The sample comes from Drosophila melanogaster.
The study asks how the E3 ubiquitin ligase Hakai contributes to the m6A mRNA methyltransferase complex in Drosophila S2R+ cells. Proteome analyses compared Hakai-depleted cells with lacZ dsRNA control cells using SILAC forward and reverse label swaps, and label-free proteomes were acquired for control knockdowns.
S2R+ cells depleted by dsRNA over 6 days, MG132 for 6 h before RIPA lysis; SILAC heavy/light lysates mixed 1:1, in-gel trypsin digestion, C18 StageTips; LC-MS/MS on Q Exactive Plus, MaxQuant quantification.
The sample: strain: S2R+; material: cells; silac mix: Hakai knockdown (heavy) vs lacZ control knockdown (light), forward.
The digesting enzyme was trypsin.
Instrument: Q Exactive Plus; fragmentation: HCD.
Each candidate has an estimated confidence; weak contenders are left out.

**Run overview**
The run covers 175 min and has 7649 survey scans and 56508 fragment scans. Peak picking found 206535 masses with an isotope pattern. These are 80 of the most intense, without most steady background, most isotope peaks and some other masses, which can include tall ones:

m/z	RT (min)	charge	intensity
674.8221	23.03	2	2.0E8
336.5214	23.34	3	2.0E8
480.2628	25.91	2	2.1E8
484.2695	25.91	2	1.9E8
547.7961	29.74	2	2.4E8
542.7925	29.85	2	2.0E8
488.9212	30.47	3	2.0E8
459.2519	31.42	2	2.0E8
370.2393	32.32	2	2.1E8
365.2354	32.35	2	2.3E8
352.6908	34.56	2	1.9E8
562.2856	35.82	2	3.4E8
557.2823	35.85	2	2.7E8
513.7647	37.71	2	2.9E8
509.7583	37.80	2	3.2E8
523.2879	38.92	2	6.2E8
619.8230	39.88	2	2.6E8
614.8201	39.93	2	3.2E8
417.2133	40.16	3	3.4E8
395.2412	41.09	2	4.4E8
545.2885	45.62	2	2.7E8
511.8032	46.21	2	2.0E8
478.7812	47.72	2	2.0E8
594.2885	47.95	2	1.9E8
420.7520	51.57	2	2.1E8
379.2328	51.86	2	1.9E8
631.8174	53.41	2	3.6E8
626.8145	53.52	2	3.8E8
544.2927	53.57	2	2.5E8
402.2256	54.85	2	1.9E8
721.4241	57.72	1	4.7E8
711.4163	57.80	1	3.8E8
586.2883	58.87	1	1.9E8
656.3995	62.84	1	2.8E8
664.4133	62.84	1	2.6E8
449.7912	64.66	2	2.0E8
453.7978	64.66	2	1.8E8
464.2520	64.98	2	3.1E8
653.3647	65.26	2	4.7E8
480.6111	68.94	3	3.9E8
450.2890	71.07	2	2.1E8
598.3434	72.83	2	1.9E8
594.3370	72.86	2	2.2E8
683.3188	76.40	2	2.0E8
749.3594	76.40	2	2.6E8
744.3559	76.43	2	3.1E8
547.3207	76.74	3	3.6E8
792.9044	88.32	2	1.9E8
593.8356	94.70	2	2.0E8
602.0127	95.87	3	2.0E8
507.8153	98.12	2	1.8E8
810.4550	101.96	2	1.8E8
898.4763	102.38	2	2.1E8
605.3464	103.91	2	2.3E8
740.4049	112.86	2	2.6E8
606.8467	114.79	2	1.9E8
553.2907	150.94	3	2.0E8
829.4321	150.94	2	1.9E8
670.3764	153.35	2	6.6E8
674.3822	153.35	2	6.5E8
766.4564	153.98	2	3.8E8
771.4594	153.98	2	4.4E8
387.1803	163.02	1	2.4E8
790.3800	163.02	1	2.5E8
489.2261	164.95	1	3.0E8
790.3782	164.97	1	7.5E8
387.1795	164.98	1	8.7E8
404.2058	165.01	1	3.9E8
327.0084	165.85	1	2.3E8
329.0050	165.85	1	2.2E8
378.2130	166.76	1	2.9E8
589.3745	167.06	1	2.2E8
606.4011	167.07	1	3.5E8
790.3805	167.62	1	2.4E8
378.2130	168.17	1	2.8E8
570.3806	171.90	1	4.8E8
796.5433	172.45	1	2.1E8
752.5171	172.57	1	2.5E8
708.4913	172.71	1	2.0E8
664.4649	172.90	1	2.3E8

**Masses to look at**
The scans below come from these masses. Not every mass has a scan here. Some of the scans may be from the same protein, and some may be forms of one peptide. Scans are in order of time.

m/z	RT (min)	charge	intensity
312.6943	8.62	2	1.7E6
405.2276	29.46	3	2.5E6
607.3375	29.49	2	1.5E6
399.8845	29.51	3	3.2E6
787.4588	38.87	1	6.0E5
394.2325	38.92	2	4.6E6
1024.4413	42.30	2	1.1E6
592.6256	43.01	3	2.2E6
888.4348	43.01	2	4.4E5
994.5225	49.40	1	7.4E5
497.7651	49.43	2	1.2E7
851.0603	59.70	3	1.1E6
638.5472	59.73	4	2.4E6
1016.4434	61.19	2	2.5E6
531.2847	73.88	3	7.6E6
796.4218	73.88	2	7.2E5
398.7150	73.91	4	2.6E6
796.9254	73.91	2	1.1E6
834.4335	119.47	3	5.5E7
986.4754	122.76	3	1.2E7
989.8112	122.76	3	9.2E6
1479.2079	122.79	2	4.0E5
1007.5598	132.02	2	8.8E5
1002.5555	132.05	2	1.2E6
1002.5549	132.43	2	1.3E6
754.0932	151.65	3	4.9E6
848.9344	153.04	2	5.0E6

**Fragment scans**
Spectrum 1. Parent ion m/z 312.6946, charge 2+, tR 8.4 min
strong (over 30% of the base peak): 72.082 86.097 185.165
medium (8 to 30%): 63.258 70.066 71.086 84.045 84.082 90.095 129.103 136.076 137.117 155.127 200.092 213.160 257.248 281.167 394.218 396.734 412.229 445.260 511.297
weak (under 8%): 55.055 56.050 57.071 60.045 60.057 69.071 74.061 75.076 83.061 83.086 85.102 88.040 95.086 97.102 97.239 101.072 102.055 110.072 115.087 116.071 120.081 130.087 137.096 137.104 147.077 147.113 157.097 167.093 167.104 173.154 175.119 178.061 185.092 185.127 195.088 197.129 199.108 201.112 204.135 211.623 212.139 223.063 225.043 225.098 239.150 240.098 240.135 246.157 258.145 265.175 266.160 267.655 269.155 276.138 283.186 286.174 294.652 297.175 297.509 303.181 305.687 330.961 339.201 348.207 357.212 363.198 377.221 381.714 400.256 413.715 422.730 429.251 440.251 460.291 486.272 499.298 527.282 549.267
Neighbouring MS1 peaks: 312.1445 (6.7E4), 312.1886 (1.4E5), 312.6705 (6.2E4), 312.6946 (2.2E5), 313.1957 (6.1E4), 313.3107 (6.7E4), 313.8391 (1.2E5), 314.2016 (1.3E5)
Peak identities: none made
Peptide call: no confident match

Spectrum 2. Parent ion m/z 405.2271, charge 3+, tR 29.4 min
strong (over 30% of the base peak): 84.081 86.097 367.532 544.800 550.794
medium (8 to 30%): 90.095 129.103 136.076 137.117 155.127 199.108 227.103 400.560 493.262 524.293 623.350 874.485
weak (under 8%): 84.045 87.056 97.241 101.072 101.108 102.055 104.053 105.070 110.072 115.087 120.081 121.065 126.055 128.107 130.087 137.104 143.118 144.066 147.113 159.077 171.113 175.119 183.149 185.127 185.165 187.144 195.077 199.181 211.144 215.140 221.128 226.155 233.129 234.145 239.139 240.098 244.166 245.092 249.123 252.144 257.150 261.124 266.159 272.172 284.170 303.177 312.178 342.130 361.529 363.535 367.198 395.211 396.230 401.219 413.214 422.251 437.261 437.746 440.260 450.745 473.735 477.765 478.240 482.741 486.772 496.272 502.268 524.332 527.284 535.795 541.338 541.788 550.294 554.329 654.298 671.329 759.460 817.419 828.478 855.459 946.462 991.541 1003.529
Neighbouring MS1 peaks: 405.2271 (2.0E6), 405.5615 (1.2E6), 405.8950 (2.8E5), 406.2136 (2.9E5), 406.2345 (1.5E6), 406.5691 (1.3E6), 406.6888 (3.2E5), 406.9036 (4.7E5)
Peak identities:
* 155.127 = y1
* 284.170 = y2
* 413.214 = y3
* 623.350 = y5
* 312.178 = y5++
* 759.460 = y6
* 874.485 = y7
* 437.746 = y7++
* 1003.529 = y8
* 502.268 = y8++
* 550.794 = y9++
* 367.532 = y9+++
* 211.144 = b2
* 137.117 = y1-H2O
* 266.159 = y2-H2O
* 493.262 = y8-H2O++
* 541.788 = y9-H2O++
* 183.149 = a2
* 342.130 = internal PED
* 478.240 = internal PEDK(+8)
* 84.045 = E-H2O immonium
* 86.097 = L/I immonium
* 102.055 = E immonium
Peptide call: IPEDK(+8)PLEEK(+8) [almost certain]
Protein: Pre-mRNA-processing factor 17 (CDC40, Q9VD52)

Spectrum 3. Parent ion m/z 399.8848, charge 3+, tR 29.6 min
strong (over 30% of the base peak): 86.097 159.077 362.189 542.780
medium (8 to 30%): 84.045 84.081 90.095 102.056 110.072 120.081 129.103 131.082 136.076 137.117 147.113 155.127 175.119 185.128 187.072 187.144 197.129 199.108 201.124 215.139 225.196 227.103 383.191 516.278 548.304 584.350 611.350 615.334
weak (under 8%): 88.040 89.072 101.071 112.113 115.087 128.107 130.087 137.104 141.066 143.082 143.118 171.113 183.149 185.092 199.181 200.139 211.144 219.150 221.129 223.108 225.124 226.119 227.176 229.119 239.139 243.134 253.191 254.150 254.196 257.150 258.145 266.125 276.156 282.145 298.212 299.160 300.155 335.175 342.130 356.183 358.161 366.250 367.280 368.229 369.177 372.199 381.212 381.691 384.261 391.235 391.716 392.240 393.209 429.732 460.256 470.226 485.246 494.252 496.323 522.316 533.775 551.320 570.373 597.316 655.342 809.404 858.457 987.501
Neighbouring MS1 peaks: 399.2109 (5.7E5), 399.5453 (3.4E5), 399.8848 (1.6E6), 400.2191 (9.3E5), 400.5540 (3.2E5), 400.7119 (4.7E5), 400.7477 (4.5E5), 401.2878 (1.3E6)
Against scan 2, the neutral mass is about 16.03 Da lighter. Shared peaks include that scan's b2. Shifted by that mass, divided by the ion's charge: scan 2's y7 to 858.457, y7++ to 429.732, y8 to 987.501, y8++ to 494.252, y9++ to 542.780.
Peak identities:
* 147.113 = y1
* 276.156 = y2
* 615.334 = y5
* 858.457 = y7
* 429.732 = y7++
* 987.501 = y8
* 494.252 = y8++
* 542.780 = y9++
* 362.189 = y9+++
* 211.144 = b2
* 129.103 = y1-H2O
* 130.087 = y1-NH3
* 258.145 = y2-H2O
* 485.246 = y8-H2O++
* 533.775 = y9-H2O++
* 183.149 = a2
* 342.130 = internal PED
* 470.226 = internal PEDK
* 84.045 = E-H2O immonium
* 84.081 = K-NH3 immonium
* 86.097 = L/I immonium
* 88.040 = D immonium
* 102.056 = E immonium
Peptide call: IPEDKPLEEK [almost certain]
Protein: Pre-mRNA-processing factor 17 (CDC40, Q9VD52)

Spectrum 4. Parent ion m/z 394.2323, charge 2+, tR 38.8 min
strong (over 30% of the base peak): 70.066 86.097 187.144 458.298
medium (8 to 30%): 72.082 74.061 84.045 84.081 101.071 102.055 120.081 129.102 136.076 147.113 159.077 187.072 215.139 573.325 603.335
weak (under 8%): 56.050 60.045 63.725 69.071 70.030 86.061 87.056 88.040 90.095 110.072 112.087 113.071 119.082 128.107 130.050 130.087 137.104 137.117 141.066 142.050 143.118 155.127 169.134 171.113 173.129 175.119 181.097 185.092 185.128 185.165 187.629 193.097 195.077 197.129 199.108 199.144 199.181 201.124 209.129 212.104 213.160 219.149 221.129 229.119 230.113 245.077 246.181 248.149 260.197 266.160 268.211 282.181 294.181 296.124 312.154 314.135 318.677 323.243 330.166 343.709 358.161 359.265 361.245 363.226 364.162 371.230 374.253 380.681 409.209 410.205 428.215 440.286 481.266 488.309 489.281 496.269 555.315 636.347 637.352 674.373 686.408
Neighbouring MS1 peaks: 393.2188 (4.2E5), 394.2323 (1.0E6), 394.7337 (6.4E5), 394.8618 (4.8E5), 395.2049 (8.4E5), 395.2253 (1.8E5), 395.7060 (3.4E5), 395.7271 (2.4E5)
Peak identities:
* 147.113 = y1
* 260.197 = y2
* 361.245 = y3
* 458.298 = y4
* 573.325 = y5
* 686.408 = y6
* 343.709 = y6++
* 215.139 = b2
* 330.166 = b3
* 129.102 = y1-H2O
* 130.087 = y1-NH3
* 440.286 = y4-H2O
* 555.315 = y5-H2O
* 197.129 = b2-H2O
* 312.154 = b3-H2O
* 409.209 = b4-H2O
* 74.061 = a1
* 187.144 = a2
* 171.113 = internal PT-CO
* 181.097 = internal PT-H2O
* 199.108 = internal PT
* 201.124 = internal LD-CO
* 229.119 = internal LD
* 296.124 = internal DPT-H2O
* 314.135 = internal DPT
* 70.066 = P immonium
* 84.081 = K-NH3 immonium
* 86.097 = L/I immonium
* 88.040 = D immonium
Peptide call: TLDPTLK [almost certain]
Protein: Pre-mRNA-processing factor 17 (CDC40, Q9VD52)

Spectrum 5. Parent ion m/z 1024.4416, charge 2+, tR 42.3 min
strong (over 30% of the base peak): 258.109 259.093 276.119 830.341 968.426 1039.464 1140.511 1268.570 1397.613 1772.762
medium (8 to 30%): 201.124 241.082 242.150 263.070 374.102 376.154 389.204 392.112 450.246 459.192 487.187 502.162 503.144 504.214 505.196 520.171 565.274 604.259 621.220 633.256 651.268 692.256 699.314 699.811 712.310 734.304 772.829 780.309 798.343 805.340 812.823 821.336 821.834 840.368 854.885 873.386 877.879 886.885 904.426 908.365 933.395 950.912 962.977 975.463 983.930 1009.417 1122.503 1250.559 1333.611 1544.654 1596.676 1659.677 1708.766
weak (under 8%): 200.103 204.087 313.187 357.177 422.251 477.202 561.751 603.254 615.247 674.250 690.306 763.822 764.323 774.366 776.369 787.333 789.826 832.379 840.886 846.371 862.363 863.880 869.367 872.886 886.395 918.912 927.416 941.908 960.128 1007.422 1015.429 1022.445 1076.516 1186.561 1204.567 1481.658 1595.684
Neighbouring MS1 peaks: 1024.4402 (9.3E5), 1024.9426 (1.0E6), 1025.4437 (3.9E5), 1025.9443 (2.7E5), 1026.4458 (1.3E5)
Peak identities:
* 276.119 = y2
* 389.204 = y3
* 651.268 = y5
* 780.309 = y6
* 908.365 = y7
* 1009.417 = y8
* 200.103 = b2
* 313.187 = b3
* 450.246 = b4
* 565.274 = b5
* 712.310 = b6
* 840.368 = b7
* 968.426 = b8
* 1039.464 = b9
* 1140.511 = b10
* 1268.570 = b11
* 1397.613 = b12
* 699.314 = b12++
* 1544.654 = b13
* 772.829 = b13++
* 1659.677 = b14
* 830.341 = b14++
* 1772.762 = b15
* 886.885 = b15++
* 950.912 = b16++
* 258.109 = y2-H2O
* 259.093 = y2-NH3
* 633.256 = y5-H2O
* 776.369 = b7-CH4SO
* 904.426 = b8-CH4SO
* 975.463 = b9-CH4SO
* 1022.445 = b9-NH3
* 1076.516 = b10-CH4SO
* 1122.503 = b10-H2O
* 561.751 = b10-H2O++
* 1204.567 = b11-CH4SO
* 1250.559 = b11-H2O
* 1333.611 = b12-CH4SO
* 690.306 = b12-H2O++
* 763.822 = b13-H2O++
* 1595.684 = b14-CH4SO
* 821.336 = b14-H2O++
* 821.834 = b14-NH3++
* 1708.766 = b15-CH4SO
* 877.879 = b15-H2O++
* 941.908 = b16-H2O++
* 422.251 = a4
* 1015.429 = precursor-H2O++
* 242.150 = internal QL
* 263.070 = internal DM(ox)
* 357.177 = internal DIQ
* 374.102 = internal EM(ox)D-H2O
* 376.154 = internal M(ox)DI
* 392.112 = internal EM(ox)D
* 504.214 = internal M(ox)DIQ
* 505.196 = internal EM(ox)DI
* 520.171 = internal QEM(ox)D
* 699.811 = b12++ iso1
* 764.323 = b13-H2O++ iso1
* 1596.676 = b14-CH4SO iso1
Peptide call: AQLHDM(ox)QQATQEM(ox)DIQE [almost certain]
Protein: Rab proteins geranylgeranyltransferase component A (Rep, Q9V8W3)

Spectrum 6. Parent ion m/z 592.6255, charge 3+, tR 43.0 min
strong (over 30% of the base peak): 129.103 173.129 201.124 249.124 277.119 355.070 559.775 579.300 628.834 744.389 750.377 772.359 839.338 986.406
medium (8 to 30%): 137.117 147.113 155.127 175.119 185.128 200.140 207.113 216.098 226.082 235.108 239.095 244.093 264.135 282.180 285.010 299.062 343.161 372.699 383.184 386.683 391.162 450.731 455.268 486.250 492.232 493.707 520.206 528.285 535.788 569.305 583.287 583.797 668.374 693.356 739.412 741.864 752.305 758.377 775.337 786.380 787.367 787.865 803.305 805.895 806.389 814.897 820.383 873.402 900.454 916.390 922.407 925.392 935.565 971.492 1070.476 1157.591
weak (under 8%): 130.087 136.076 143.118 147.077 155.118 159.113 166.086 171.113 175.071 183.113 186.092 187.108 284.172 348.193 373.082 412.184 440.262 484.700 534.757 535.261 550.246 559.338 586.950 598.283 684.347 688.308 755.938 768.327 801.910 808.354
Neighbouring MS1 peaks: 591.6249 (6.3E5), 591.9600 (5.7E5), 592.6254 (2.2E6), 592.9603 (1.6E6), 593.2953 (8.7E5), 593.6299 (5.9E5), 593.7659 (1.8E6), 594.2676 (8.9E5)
Peak identities:
* 175.119 = y1
* 772.359 = y6
* 386.683 = y6++
* 900.454 = y7
* 450.731 = y7++
* 971.492 = y8
* 486.250 = y8++
* 535.788 = y9++
* 1157.591 = y10
* 579.300 = y10++
* 628.834 = y11++
* 693.356 = y12++
* 750.377 = y13++
* 814.897 = y14++
* 277.119 = b2
* 391.162 = b3
* 520.206 = b4
* 684.347 = y12-H2O++
* 741.864 = y13-NH3++
* 805.895 = y14-H2O++
* 806.389 = y14-NH3++
* 787.367 = b7-H2O
* 249.124 = a2
* 586.950 = precursor-NH3+++
* 343.161 = internal NEV
Peptide call: FENEVSVAKPNEQER [almost certain]
Protein: Pre-mRNA-processing factor 17 (CDC40, Q9VD52)

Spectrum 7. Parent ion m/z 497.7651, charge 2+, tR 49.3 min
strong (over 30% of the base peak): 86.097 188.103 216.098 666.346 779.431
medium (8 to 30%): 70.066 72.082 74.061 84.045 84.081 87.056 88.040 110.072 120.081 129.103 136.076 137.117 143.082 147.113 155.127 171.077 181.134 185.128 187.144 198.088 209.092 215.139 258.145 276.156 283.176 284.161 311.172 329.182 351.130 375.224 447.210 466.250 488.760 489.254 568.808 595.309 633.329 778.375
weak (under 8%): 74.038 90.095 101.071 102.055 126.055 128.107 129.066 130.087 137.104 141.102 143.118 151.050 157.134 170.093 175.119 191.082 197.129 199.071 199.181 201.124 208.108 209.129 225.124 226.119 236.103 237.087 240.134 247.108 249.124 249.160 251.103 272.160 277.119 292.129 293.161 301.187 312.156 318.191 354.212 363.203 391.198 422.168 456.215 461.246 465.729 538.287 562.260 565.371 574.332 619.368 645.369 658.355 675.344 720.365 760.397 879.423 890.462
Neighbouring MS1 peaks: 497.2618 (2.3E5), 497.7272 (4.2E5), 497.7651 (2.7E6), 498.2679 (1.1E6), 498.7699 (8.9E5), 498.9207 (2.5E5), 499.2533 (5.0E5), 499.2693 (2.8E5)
Peak identities:
* 147.113 = y1
* 276.156 = y2
* 375.224 = y3
* 538.287 = y4
* 595.309 = y5
* 666.346 = y6
* 779.431 = y7
* 216.098 = b2
* 329.182 = b3
* 129.103 = y1-H2O
* 130.087 = y1-NH3
* 258.145 = y2-H2O
* 198.088 = b2-H2O
* 199.071 = b2-NH3
* 311.172 = b3-H2O
* 312.156 = b3-NH3
* 87.056 = a1
* 188.103 = a2
* 301.187 = a3
* 488.760 = precursor-H2O++
* 489.254 = precursor-NH3++
* 101.071 = internal AG-CO
* 129.066 = internal AG
* 157.134 = internal LA-CO
* 185.128 = internal LA
* 187.144 = internal TL-CO
* 197.129 = internal TL-H2O
* 215.139 = internal TL
* 292.129 = internal AGY
* 391.198 = internal AGYV
* 72.082 = V immonium
* 74.061 = T immonium
* 84.045 = E-H2O immonium
* 84.081 = K-NH3 immonium
* 86.097 = L/I immonium
* 102.055 = E immonium
* 136.076 = Y immonium
Peptide call: NTLAGYVEK [almost certain]
Protein: Pre-mRNA-processing factor 17 (CDC40, Q9VD52)

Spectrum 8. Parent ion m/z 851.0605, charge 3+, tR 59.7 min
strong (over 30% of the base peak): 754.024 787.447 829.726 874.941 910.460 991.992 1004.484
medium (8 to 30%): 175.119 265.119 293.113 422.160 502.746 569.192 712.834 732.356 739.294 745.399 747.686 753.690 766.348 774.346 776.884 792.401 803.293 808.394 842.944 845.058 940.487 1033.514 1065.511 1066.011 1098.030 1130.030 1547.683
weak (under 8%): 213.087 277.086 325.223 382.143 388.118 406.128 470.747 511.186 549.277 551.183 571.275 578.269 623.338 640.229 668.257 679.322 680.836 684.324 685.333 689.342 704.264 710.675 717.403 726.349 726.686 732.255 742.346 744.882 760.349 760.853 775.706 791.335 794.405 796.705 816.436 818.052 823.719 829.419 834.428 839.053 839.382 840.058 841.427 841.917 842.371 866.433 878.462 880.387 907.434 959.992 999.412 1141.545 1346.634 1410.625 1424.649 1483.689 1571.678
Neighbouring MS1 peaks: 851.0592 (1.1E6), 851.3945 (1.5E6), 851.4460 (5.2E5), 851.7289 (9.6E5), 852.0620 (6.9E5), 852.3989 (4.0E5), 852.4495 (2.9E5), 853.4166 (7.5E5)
Peak identities:
* 175.119 = y1
* 578.269 = y4
* 679.322 = y5
* 792.401 = y6
* 907.434 = y7
* 1004.484 = y8
* 502.746 = y8++
* 1141.545 = y9
* 571.275 = y9++
* 684.324 = y11++
* 1424.649 = y12
* 712.834 = y12++
* 776.884 = y13++
* 874.941 = y15++
* 910.460 = y16++
* 991.992 = y17++
* 1065.511 = y18++
* 710.675 = y18+++
* 1130.030 = y19++
* 753.690 = y19+++
* 796.705 = y20+++
* 293.113 = b2
* 422.160 = b3
* 569.192 = b4
* 732.255 = b5
* 803.293 = b6
* 999.412 = b8
* 1410.625 = b12
* 1547.683 = b13
* 774.346 = b13++
* 880.387 = b15++
* 940.487 = y8-CH4SO
* 470.747 = y8-CH4SO++
* 680.836 = y12-CH4SO++
* 744.882 = y13-CH4SO++
* 842.944 = y15-CH4SO++
* 866.433 = y15-NH3++
* 878.462 = y16-CH4SO++
* 959.992 = y17-CH4SO++
* 1033.514 = y18-CH4SO++
* 1098.030 = y19-CH4SO++
* 551.183 = b4-H2O
* 668.257 = b5-CH4SO
* 739.294 = b6-CH4SO
* 1346.634 = b12-CH4SO
* 1483.689 = b13-CH4SO
* 265.119 = a2
* 704.264 = a5
* 829.726 = precursor-CH4SO+++
* 845.058 = precursor-H2O+++
* 213.087 = internal PD
* 277.086 = internal EM(ox)
* 325.223 = internal PVK
* 382.143 = internal M(ox)YA
* 388.118 = internal EEM(ox)-H2O
* 406.128 = internal EEM(ox)
* 511.186 = internal EM(ox)YA
* 754.024 = y19+++ iso1
* 1066.011 = y18++ iso1
Peptide call: YEEM(ox)YAPVKGPEHPDLTM(ox)QQR [almost certain]
Protein: Pre-mRNA-processing factor 17 (CDC40, Q9VD52)

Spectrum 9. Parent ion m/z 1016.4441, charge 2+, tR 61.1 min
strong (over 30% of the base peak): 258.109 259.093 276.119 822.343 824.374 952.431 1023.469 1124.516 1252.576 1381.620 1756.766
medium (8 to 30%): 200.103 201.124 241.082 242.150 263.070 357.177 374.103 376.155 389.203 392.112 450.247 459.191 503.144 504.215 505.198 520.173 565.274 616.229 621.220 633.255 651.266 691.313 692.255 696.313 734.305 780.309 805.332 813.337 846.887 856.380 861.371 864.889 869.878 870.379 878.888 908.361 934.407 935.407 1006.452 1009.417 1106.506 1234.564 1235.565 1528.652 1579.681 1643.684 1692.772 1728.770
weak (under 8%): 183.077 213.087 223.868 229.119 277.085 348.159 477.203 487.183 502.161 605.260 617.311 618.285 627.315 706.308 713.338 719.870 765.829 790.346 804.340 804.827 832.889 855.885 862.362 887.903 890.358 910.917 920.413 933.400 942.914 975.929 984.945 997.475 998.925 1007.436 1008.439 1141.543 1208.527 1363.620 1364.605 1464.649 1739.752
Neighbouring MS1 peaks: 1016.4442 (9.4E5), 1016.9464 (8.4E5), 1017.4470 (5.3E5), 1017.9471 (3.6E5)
Relative to scan 5, the neutral mass is about 16.00 Da lighter. Recurring here: that scan's b4, b5, y2, y3, y5, y6, y7 and y8. Moved by the same mass: that scan's b6 to 696.313, b7 to 824.374, b8 to 952.431, b9 to 1023.469, b10 to 1124.516.
Peak identities:
* 276.119 = y2
* 389.203 = y3
* 651.266 = y5
* 780.309 = y6
* 908.361 = y7
* 1009.417 = y8
* 200.103 = b2
* 450.247 = b4
* 565.274 = b5
* 696.313 = b6
* 824.374 = b7
* 952.431 = b8
* 1023.469 = b9
* 1124.516 = b10
* 1252.576 = b11
* 1381.620 = b12
* 691.313 = b12++
* 1528.652 = b13
* 1643.684 = b14
* 822.343 = b14++
* 1756.766 = b15
* 878.888 = b15++
* 942.914 = b16++
* 258.109 = y2-H2O
* 259.093 = y2-NH3
* 633.255 = y5-H2O
* 890.358 = y7-H2O
* 183.077 = b2-NH3
* 935.407 = b8-NH3
* 1106.506 = b10-H2O
* 1234.564 = b11-H2O
* 1363.620 = b12-H2O
* 1464.649 = b13-CH4SO
* 1579.681 = b14-CH4SO
* 813.337 = b14-H2O++
* 1692.772 = b15-CH4SO
* 1739.752 = b15-NH3
* 869.878 = b15-H2O++
* 870.379 = b15-NH3++
* 1728.770 = a15
* 1007.436 = precursor-H2O++
* 201.124 = internal DI-CO
* 229.119 = internal DI
* 242.150 = internal QL
* 263.070 = internal M(ox)D
* 277.085 = internal EM(ox)
* 357.177 = internal DIQ
* 374.103 = internal EM(ox)D-H2O
* 376.155 = internal M(ox)DI
* 392.112 = internal EM(ox)D
* 504.215 = internal M(ox)DIQ
* 505.198 = internal EM(ox)DI
* 520.173 = internal QEM(ox)D
* 1235.565 = b11-H2O iso1
Peptide call: AQLHDMQQATQEM(ox)DIQE [almost certain]
Protein: Rab proteins geranylgeranyltransferase component A (Rep, Q9V8W3)

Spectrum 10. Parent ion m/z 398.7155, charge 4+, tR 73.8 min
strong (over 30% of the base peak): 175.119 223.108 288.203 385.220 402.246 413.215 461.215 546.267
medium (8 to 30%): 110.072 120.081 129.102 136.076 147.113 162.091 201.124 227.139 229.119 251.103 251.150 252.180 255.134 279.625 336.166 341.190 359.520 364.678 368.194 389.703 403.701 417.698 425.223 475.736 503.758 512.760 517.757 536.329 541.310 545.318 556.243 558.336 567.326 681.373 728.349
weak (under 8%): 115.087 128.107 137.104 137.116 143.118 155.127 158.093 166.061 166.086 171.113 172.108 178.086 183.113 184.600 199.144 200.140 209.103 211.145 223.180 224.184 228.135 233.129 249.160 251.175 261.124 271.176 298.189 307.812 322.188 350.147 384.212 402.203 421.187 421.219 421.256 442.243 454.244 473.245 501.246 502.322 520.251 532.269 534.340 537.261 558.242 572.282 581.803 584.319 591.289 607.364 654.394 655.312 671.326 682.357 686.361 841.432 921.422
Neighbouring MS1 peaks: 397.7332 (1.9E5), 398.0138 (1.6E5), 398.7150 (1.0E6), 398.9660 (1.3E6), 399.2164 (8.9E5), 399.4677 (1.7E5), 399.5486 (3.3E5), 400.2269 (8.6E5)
Peak identities:
* 175.119 = y1
* 288.203 = y2
* 402.246 = y3
* 558.336 = y5
* 251.103 = b2
* 501.246 = b4
* 572.282 = b5
* 403.701 = b7++
* 921.422 = b8
* 461.215 = b8++
* 307.812 = b8+++
* 517.757 = b9++
* 546.267 = b10++
* 473.245 = b13+++
* 158.093 = y1-NH3
* 271.176 = y2-NH3
* 385.220 = y3-NH3
* 541.310 = y5-NH3
* 654.394 = y6-NH3
* 537.261 = b10-H2O++
* 223.108 = a2
* 143.118 = internal LG-CO
* 171.113 = internal LG
* 200.140 = internal NL-CO
* 201.124 = internal DL-CO
* 209.103 = internal HA
* 228.135 = internal NL
* 229.119 = internal DL
* 251.150 = internal LH
* 322.188 = internal LHA
* 350.147 = internal PHD
* 520.251 = internal PHDLG
* 110.072 = H immonium
* 136.076 = Y immonium
Peptide call: SYLHAPHDLGVNLR [almost certain]
Protein: Pre-mRNA-processing factor 17 (CDC40, Q9VD52)

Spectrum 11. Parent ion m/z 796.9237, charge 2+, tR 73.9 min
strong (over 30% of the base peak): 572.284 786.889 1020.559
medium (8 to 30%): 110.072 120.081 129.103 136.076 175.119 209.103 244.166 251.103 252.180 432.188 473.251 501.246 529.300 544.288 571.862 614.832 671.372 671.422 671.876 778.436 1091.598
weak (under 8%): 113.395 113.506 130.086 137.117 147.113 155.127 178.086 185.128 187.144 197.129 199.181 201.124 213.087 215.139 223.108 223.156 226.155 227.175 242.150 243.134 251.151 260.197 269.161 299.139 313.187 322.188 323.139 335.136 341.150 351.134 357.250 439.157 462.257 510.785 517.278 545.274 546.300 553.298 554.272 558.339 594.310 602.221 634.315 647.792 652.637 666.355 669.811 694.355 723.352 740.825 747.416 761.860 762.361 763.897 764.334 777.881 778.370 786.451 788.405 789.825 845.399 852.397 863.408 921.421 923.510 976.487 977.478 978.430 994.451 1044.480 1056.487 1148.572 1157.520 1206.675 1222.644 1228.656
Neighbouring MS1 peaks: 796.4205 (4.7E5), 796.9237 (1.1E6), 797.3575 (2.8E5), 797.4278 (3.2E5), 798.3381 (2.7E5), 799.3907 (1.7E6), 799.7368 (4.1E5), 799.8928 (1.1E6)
Peak identities:
* 175.119 = y1
* 558.339 = y5
* 671.422 = y6
* 786.451 = y7
* 923.510 = y8
* 462.257 = y8++
* 1020.559 = y9
* 510.785 = y9++
* 1091.598 = y10
* 546.300 = y10++
* 1228.656 = y11
* 614.832 = y11++
* 671.372 = y12++
* 251.103 = b2
* 501.246 = b4
* 572.284 = b5
* 921.421 = b8
* 554.272 = b5-H2O
* 223.108 = a2
* 473.251 = a4
* 544.288 = a5
* 209.103 = internal HA
* 223.156 = internal LH-CO
* 251.151 = internal LH
* 322.188 = internal LHA
* 110.072 = H immonium
* 136.076 = Y immonium
* 671.876 = y12++ iso1
Peptide call: SYLHAPHDLGVNLR selected as M+1 [almost certain]
Protein: Pre-mRNA-processing factor 17 (CDC40, Q9VD52)

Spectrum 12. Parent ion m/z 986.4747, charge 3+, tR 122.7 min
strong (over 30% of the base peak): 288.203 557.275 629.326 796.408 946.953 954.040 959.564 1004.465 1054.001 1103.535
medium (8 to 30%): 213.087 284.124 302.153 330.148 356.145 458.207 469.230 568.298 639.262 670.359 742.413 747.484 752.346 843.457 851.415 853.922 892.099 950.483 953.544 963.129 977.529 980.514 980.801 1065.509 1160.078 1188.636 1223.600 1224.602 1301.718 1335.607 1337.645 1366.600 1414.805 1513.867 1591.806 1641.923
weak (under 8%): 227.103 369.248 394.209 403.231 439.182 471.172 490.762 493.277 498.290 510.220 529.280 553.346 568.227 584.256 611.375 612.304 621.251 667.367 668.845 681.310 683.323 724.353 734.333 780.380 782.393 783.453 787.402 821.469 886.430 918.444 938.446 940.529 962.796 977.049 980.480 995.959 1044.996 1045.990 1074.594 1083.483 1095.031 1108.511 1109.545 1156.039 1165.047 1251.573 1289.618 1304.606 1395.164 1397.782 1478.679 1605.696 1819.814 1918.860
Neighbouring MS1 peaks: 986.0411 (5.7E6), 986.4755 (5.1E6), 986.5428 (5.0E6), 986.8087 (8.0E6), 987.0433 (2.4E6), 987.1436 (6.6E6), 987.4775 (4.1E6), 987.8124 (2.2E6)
Peak identities:
* 288.203 = y2
* 403.231 = y3
* 629.326 = y5
* 742.413 = y6
* 843.457 = y7
* 980.514 = y8
* 490.762 = y8++
* 1223.600 = y10
* 612.304 = y10++
* 668.845 = y11++
* 1591.806 = y14
* 796.408 = y14++
* 853.922 = y15++
* 918.444 = y16++
* 946.953 = y17++
* 1004.465 = y18++
* 1054.001 = y19++
* 1103.535 = y20++
* 1160.078 = y21++
* 1224.602 = y22++
* 1337.645 = y24++
* 892.099 = y24+++
* 1395.164 = y25++
* 962.796 = y26+++
* 284.124 = b3
* 510.220 = b5
* 639.262 = b6
* 752.346 = b7
* 851.415 = b8
* 950.483 = b9
* 1065.509 = b10
* 1251.573 = b12
* 1366.600 = b13
* 1108.511 = b21++
* 1165.047 = b22++
* 1335.607 = b25++
* 787.402 = y14-H2O++
* 938.446 = y17-NH3++
* 995.959 = y18-NH3++
* 1044.996 = y19-H2O++
* 1095.031 = y20-NH3++
* 621.251 = b6-H2O
* 734.333 = b7-H2O
* 1156.039 = b22-H2O++
* 724.353 = a7
* 980.801 = precursor-NH3+++
* 213.087 = internal PD
* 227.103 = internal PE
* 356.145 = internal PEE
* 439.182 = internal PDPE
* 469.230 = internal PEEI
* 471.172 = internal DPEE
* 568.227 = internal PDPEE
* 568.298 = internal PEEIV
* 667.367 = internal PEEIVV
* 681.310 = internal PDPEEI
* 963.129 = y26+++ iso1
Peptide call: APDPEEIVVDGEDPSALNEHTLPEDLR [almost certain]
Protein: Rab proteins geranylgeranyltransferase component A (Rep, Q9V8W3)

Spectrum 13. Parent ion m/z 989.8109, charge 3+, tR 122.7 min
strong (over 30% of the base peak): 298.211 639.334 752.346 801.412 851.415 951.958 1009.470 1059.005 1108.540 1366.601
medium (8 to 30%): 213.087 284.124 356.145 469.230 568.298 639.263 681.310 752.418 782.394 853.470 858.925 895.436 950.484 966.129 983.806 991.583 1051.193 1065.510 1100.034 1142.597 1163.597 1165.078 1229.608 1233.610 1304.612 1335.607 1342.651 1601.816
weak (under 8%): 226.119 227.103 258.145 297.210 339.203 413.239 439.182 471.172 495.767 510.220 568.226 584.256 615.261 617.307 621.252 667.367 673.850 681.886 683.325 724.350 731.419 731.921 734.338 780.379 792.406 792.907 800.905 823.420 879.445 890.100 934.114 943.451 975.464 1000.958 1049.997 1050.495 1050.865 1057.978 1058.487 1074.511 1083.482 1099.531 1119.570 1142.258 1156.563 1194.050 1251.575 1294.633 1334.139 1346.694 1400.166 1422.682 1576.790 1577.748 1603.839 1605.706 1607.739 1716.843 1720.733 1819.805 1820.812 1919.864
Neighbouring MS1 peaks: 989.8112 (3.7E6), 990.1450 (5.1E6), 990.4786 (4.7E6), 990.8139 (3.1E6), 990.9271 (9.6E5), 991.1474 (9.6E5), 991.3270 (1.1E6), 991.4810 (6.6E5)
Relative to scan 12, the neutral mass is about 10.01 Da heavier. Shared peaks include scan 12's b6, b7, b8, b9, b10, b12, b13 and b25++. Shifted by that mass: scan 12's y2 to 298.211, y3 to 413.239, y5 to 639.334, y6 to 752.418, y7 to 853.470.
Peak identities:
* 298.211 = y2
* 413.239 = y3
* 639.334 = y5
* 752.418 = y6
* 853.470 = y7
* 495.767 = y8++
* 1119.570 = y9
* 1233.610 = y10
* 617.307 = y10++
* 1346.694 = y11
* 673.850 = y11++
* 1601.816 = y14
* 801.412 = y14++
* 1716.843 = y15
* 858.925 = y15++
* 951.958 = y17++
* 1009.470 = y18++
* 1059.005 = y19++
* 1108.540 = y20++
* 1165.078 = y21++
* 1229.608 = y22++
* 1342.651 = y24++
* 895.436 = y24+++
* 1400.166 = y25++
* 966.129 = y26+++
* 284.124 = b3
* 510.220 = b5
* 639.263 = b6
* 752.346 = b7
* 851.415 = b8
* 950.484 = b9
* 1065.510 = b10
* 1251.575 = b12
* 1366.601 = b13
* 1057.978 = b20++
* 1335.607 = b25++
* 792.406 = y14-H2O++
* 943.451 = y17-NH3++
* 1000.958 = y18-NH3++
* 1049.997 = y19-H2O++
* 1050.495 = y19-NH3++
* 1099.531 = y20-H2O++
* 1100.034 = y20-NH3++
* 1156.563 = y21-NH3++
* 1334.139 = y24-NH3++
* 621.252 = b6-H2O
* 734.338 = b7-H2O
* 724.350 = a7
* 823.420 = a8
* 983.806 = precursor-H2O+++
* 213.087 = internal PD
* 227.103 = internal PE
* 356.145 = internal PEE
* 439.182 = internal PDPE
* 469.230 = internal PEEI
* 471.172 = internal DPEE
* 568.226 = internal PDPEE
* 568.298 = internal PEEIV
* 667.367 = internal PEEIVV
* 681.310 = internal PDPEEI
* 792.907 = y14-H2O++ iso1
* 1058.487 = b20++ iso1
Peptide call: APDPEEIVVDGEDPSALNEHTLPEDLR(+10) [almost certain]
Protein: Rab proteins geranylgeranyltransferase component A (Rep, Q9V8W3)

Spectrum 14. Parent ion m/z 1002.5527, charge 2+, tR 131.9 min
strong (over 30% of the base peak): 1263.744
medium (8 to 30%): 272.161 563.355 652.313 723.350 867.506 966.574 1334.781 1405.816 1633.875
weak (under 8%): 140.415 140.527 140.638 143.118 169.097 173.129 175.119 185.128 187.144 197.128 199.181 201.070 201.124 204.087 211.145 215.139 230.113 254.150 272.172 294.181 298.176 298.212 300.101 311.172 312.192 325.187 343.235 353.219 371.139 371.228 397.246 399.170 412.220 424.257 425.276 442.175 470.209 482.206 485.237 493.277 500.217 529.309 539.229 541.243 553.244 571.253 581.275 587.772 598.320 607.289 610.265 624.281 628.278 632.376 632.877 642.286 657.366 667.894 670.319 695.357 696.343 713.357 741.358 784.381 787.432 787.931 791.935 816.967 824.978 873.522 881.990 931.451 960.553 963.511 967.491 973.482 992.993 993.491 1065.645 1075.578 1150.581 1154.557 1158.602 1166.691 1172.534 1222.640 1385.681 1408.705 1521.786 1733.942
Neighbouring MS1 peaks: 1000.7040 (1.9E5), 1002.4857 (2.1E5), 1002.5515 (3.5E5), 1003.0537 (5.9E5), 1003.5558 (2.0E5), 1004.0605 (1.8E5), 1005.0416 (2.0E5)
Peak identities:
* 175.119 = y1
* 272.172 = y2
* 529.309 = y5
* 657.366 = y7
* 867.506 = y9
* 966.574 = y10
* 1065.645 = y11
* 1166.691 = y12
* 1263.744 = y13
* 632.376 = y13++
* 1334.781 = y14
* 667.894 = y14++
* 1405.816 = y15
* 201.124 = b2
* 272.161 = b3
* 371.228 = b4
* 670.319 = b6
* 741.358 = b7
* 1633.875 = b17
* 254.150 = b3-H2O
* 353.219 = b4-H2O
* 581.275 = b5-H2O
* 652.313 = b6-H2O
* 723.350 = b7-H2O
* 173.129 = a2
* 343.235 = a4
* 169.097 = internal AP
* 185.128 = internal IA
* 197.128 = internal VP
* 211.145 = internal PL
* 230.113 = internal ASA
* 298.176 = internal PTV
* 300.101 = internal C(nem)A
* 371.139 = internal C(nem)AA
* 397.246 = internal PTVV
* 399.170 = internal AVC(nem)
* 470.209 = internal AVC(nem)A
* 632.877 = y13++ iso1
Peptide call: SIAVC(nem)AAPTVVPLGASAVPR [almost certain]
Protein: Pre-mRNA-processing factor 17 (CDC40, Q9VD52)

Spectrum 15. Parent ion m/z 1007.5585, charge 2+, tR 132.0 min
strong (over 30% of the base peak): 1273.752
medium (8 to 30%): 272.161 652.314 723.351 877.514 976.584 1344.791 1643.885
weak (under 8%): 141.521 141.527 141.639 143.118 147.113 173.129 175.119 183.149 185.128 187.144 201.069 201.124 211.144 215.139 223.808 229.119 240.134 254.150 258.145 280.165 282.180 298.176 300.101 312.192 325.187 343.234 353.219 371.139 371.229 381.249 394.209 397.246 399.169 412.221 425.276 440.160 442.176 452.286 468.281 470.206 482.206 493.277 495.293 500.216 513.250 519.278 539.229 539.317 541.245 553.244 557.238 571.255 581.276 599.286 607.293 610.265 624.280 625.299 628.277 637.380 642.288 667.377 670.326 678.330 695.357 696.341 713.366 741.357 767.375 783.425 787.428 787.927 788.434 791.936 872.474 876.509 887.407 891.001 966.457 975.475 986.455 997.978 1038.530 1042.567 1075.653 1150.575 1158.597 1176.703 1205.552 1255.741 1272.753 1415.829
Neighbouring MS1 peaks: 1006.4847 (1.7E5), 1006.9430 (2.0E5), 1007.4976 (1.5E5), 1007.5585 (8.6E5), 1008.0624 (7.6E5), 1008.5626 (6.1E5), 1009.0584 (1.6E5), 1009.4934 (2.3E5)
Compared with scan 14, this peptide measures about 10.01 Da heavier. The peaks in common include that scan's b2, b3, b4, b6 and b7. Moved by the same mass: scan 14's y1 to 185.128, y2 to 282.180, y5 to 539.317, y7 to 667.377, y9 to 877.514.
Peak identities:
* 185.128 = y1
* 282.180 = y2
* 381.249 = y3
* 452.286 = y4
* 539.317 = y5
* 667.377 = y7
* 877.514 = y9
* 976.584 = y10
* 1075.653 = y11
* 1176.703 = y12
* 1273.752 = y13
* 637.380 = y13++
* 1344.791 = y14
* 1415.829 = y15
* 1643.885 = y16
* 201.124 = b2
* 272.161 = b3
* 371.229 = b4
* 599.286 = b5
* 670.326 = b6
* 741.357 = b7
* 1038.530 = b10
* 1255.741 = y13-H2O
* 254.150 = b3-H2O
* 353.219 = b4-H2O
* 581.276 = b5-H2O
* 652.314 = b6-H2O
* 723.351 = b7-H2O
* 173.129 = a2
* 343.234 = a4
* 713.366 = a7
* 183.149 = internal PL-CO
* 211.144 = internal PL
* 240.134 = internal AAP
* 258.145 = internal SAV
* 280.165 = internal PTV-H2O
* 298.176 = internal PTV
* 300.101 = internal C(nem)A
* 371.139 = internal C(nem)AA
* 397.246 = internal PTVV
* 399.169 = internal AVC(nem)
* 470.206 = internal AVC(nem)A
Peptide call: SIAVC(nem)AAPTVVPLGASAVPR(+10) [almost certain]
Protein: Pre-mRNA-processing factor 17 (CDC40, Q9VD52)

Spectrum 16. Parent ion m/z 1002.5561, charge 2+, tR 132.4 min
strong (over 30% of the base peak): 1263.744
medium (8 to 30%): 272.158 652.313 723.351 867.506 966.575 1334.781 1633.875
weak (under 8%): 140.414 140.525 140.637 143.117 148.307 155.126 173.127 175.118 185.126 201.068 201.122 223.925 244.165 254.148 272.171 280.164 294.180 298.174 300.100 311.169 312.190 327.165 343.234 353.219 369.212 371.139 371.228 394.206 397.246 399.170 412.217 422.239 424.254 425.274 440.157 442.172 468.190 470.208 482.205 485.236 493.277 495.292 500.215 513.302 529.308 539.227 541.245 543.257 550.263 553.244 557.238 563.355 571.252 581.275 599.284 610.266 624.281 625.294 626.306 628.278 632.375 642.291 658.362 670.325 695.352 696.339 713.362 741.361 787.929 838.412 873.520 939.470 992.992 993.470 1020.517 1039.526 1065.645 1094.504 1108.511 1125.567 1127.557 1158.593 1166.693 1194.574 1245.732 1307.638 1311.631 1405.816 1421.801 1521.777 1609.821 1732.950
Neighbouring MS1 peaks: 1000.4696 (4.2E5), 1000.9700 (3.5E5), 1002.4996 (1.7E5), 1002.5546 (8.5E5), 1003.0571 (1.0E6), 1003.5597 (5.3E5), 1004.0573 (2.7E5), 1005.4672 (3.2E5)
The same precursor as scan 14 and at about the same time. Shared peaks include that scan's y9, y10, y11, y12, y13, y13++, y14 and y15.
Peak identities:
* 175.118 = y1
* 272.171 = y2
* 529.308 = y5
* 867.506 = y9
* 966.575 = y10
* 1065.645 = y11
* 1166.693 = y12
* 1263.744 = y13
* 632.375 = y13++
* 1334.781 = y14
* 1405.816 = y15
* 201.122 = b2
* 272.158 = b3
* 371.228 = b4
* 599.284 = b5
* 670.325 = b6
* 741.361 = b7
* 838.412 = b8
* 939.470 = b9
* 1633.875 = b17
* 1732.950 = b18
* 1245.732 = y13-H2O
* 254.148 = b3-H2O
* 353.219 = b4-H2O
* 581.275 = b5-H2O
* 652.313 = b6-H2O
* 723.351 = b7-H2O
* 1020.517 = b10-H2O
* 173.127 = a2
* 244.165 = a3
* 343.234 = a4
* 713.362 = a7
* 280.164 = internal PTV-H2O
* 298.174 = internal PTV
* 300.100 = internal C(nem)A
* 369.212 = internal APTV
* 371.139 = internal C(nem)AA
* 397.246 = internal PTVV
* 399.170 = internal AVC(nem)
* 468.190 = internal C(nem)AAP
* 470.208 = internal AVC(nem)A
Peptide call: SIAVC(nem)AAPTVVPLGASAVPR [almost certain]
Protein: Pre-mRNA-processing factor 17 (CDC40, Q9VD52)

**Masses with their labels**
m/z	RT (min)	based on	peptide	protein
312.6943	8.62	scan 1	not assigned	-
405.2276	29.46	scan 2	IPEDK(+8)PLEEK(+8)	CDC40
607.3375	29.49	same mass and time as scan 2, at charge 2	IPEDK(+8)PLEEK(+8)	CDC40
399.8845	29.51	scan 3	IPEDKPLEEK	CDC40
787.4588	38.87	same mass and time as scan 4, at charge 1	TLDPTLK	CDC40
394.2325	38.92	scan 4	TLDPTLK	CDC40
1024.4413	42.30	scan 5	AQLHDM(ox)QQATQEM(ox)DIQE	Rep
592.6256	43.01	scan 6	FENEVSVAKPNEQER	CDC40
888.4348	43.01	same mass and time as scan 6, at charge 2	FENEVSVAKPNEQER	CDC40
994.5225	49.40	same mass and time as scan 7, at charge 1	NTLAGYVEK	CDC40
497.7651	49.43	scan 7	NTLAGYVEK	CDC40
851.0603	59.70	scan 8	YEEM(ox)YAPVKGPEHPDLTM(ox)QQR	CDC40
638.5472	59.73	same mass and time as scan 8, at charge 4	YEEM(ox)YAPVKGPEHPDLTM(ox)QQR	CDC40
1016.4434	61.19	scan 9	AQLHDMQQATQEM(ox)DIQE	Rep
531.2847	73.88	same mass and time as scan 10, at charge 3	SYLHAPHDLGVNLR	CDC40
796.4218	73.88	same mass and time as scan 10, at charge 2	SYLHAPHDLGVNLR	CDC40
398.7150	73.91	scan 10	SYLHAPHDLGVNLR	CDC40
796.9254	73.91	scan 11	SYLHAPHDLGVNLR selected as M+1	CDC40
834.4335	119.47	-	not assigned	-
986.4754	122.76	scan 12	APDPEEIVVDGEDPSALNEHTLPEDLR	Rep
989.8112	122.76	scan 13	APDPEEIVVDGEDPSALNEHTLPEDLR(+10)	Rep
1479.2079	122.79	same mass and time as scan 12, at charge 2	APDPEEIVVDGEDPSALNEHTLPEDLR	Rep
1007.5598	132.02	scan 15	SIAVC(nem)AAPTVVPLGASAVPR(+10)	CDC40
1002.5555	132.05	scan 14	SIAVC(nem)AAPTVVPLGASAVPR	CDC40
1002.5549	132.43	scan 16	SIAVC(nem)AAPTVVPLGASAVPR	CDC40
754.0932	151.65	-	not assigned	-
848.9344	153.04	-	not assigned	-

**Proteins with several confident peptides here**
- Scans 2, 3, 4, 6, 7, 8, 10, 11, 14, 15 and 16: 7 peptides of Pre-mRNA-processing factor 17 (CDC40, Q9VD52). These scans cover residues 49-75, 83-103, 107-115, 196-210, 226-235 and 250-263 of its 576 residues.
- Scans 5, 9, 12 and 13: 2 peptides of Rab proteins geranylgeranyltransferase component A (Rep, Q9V8W3). These scans cover residues 468-511 of its 511 residues.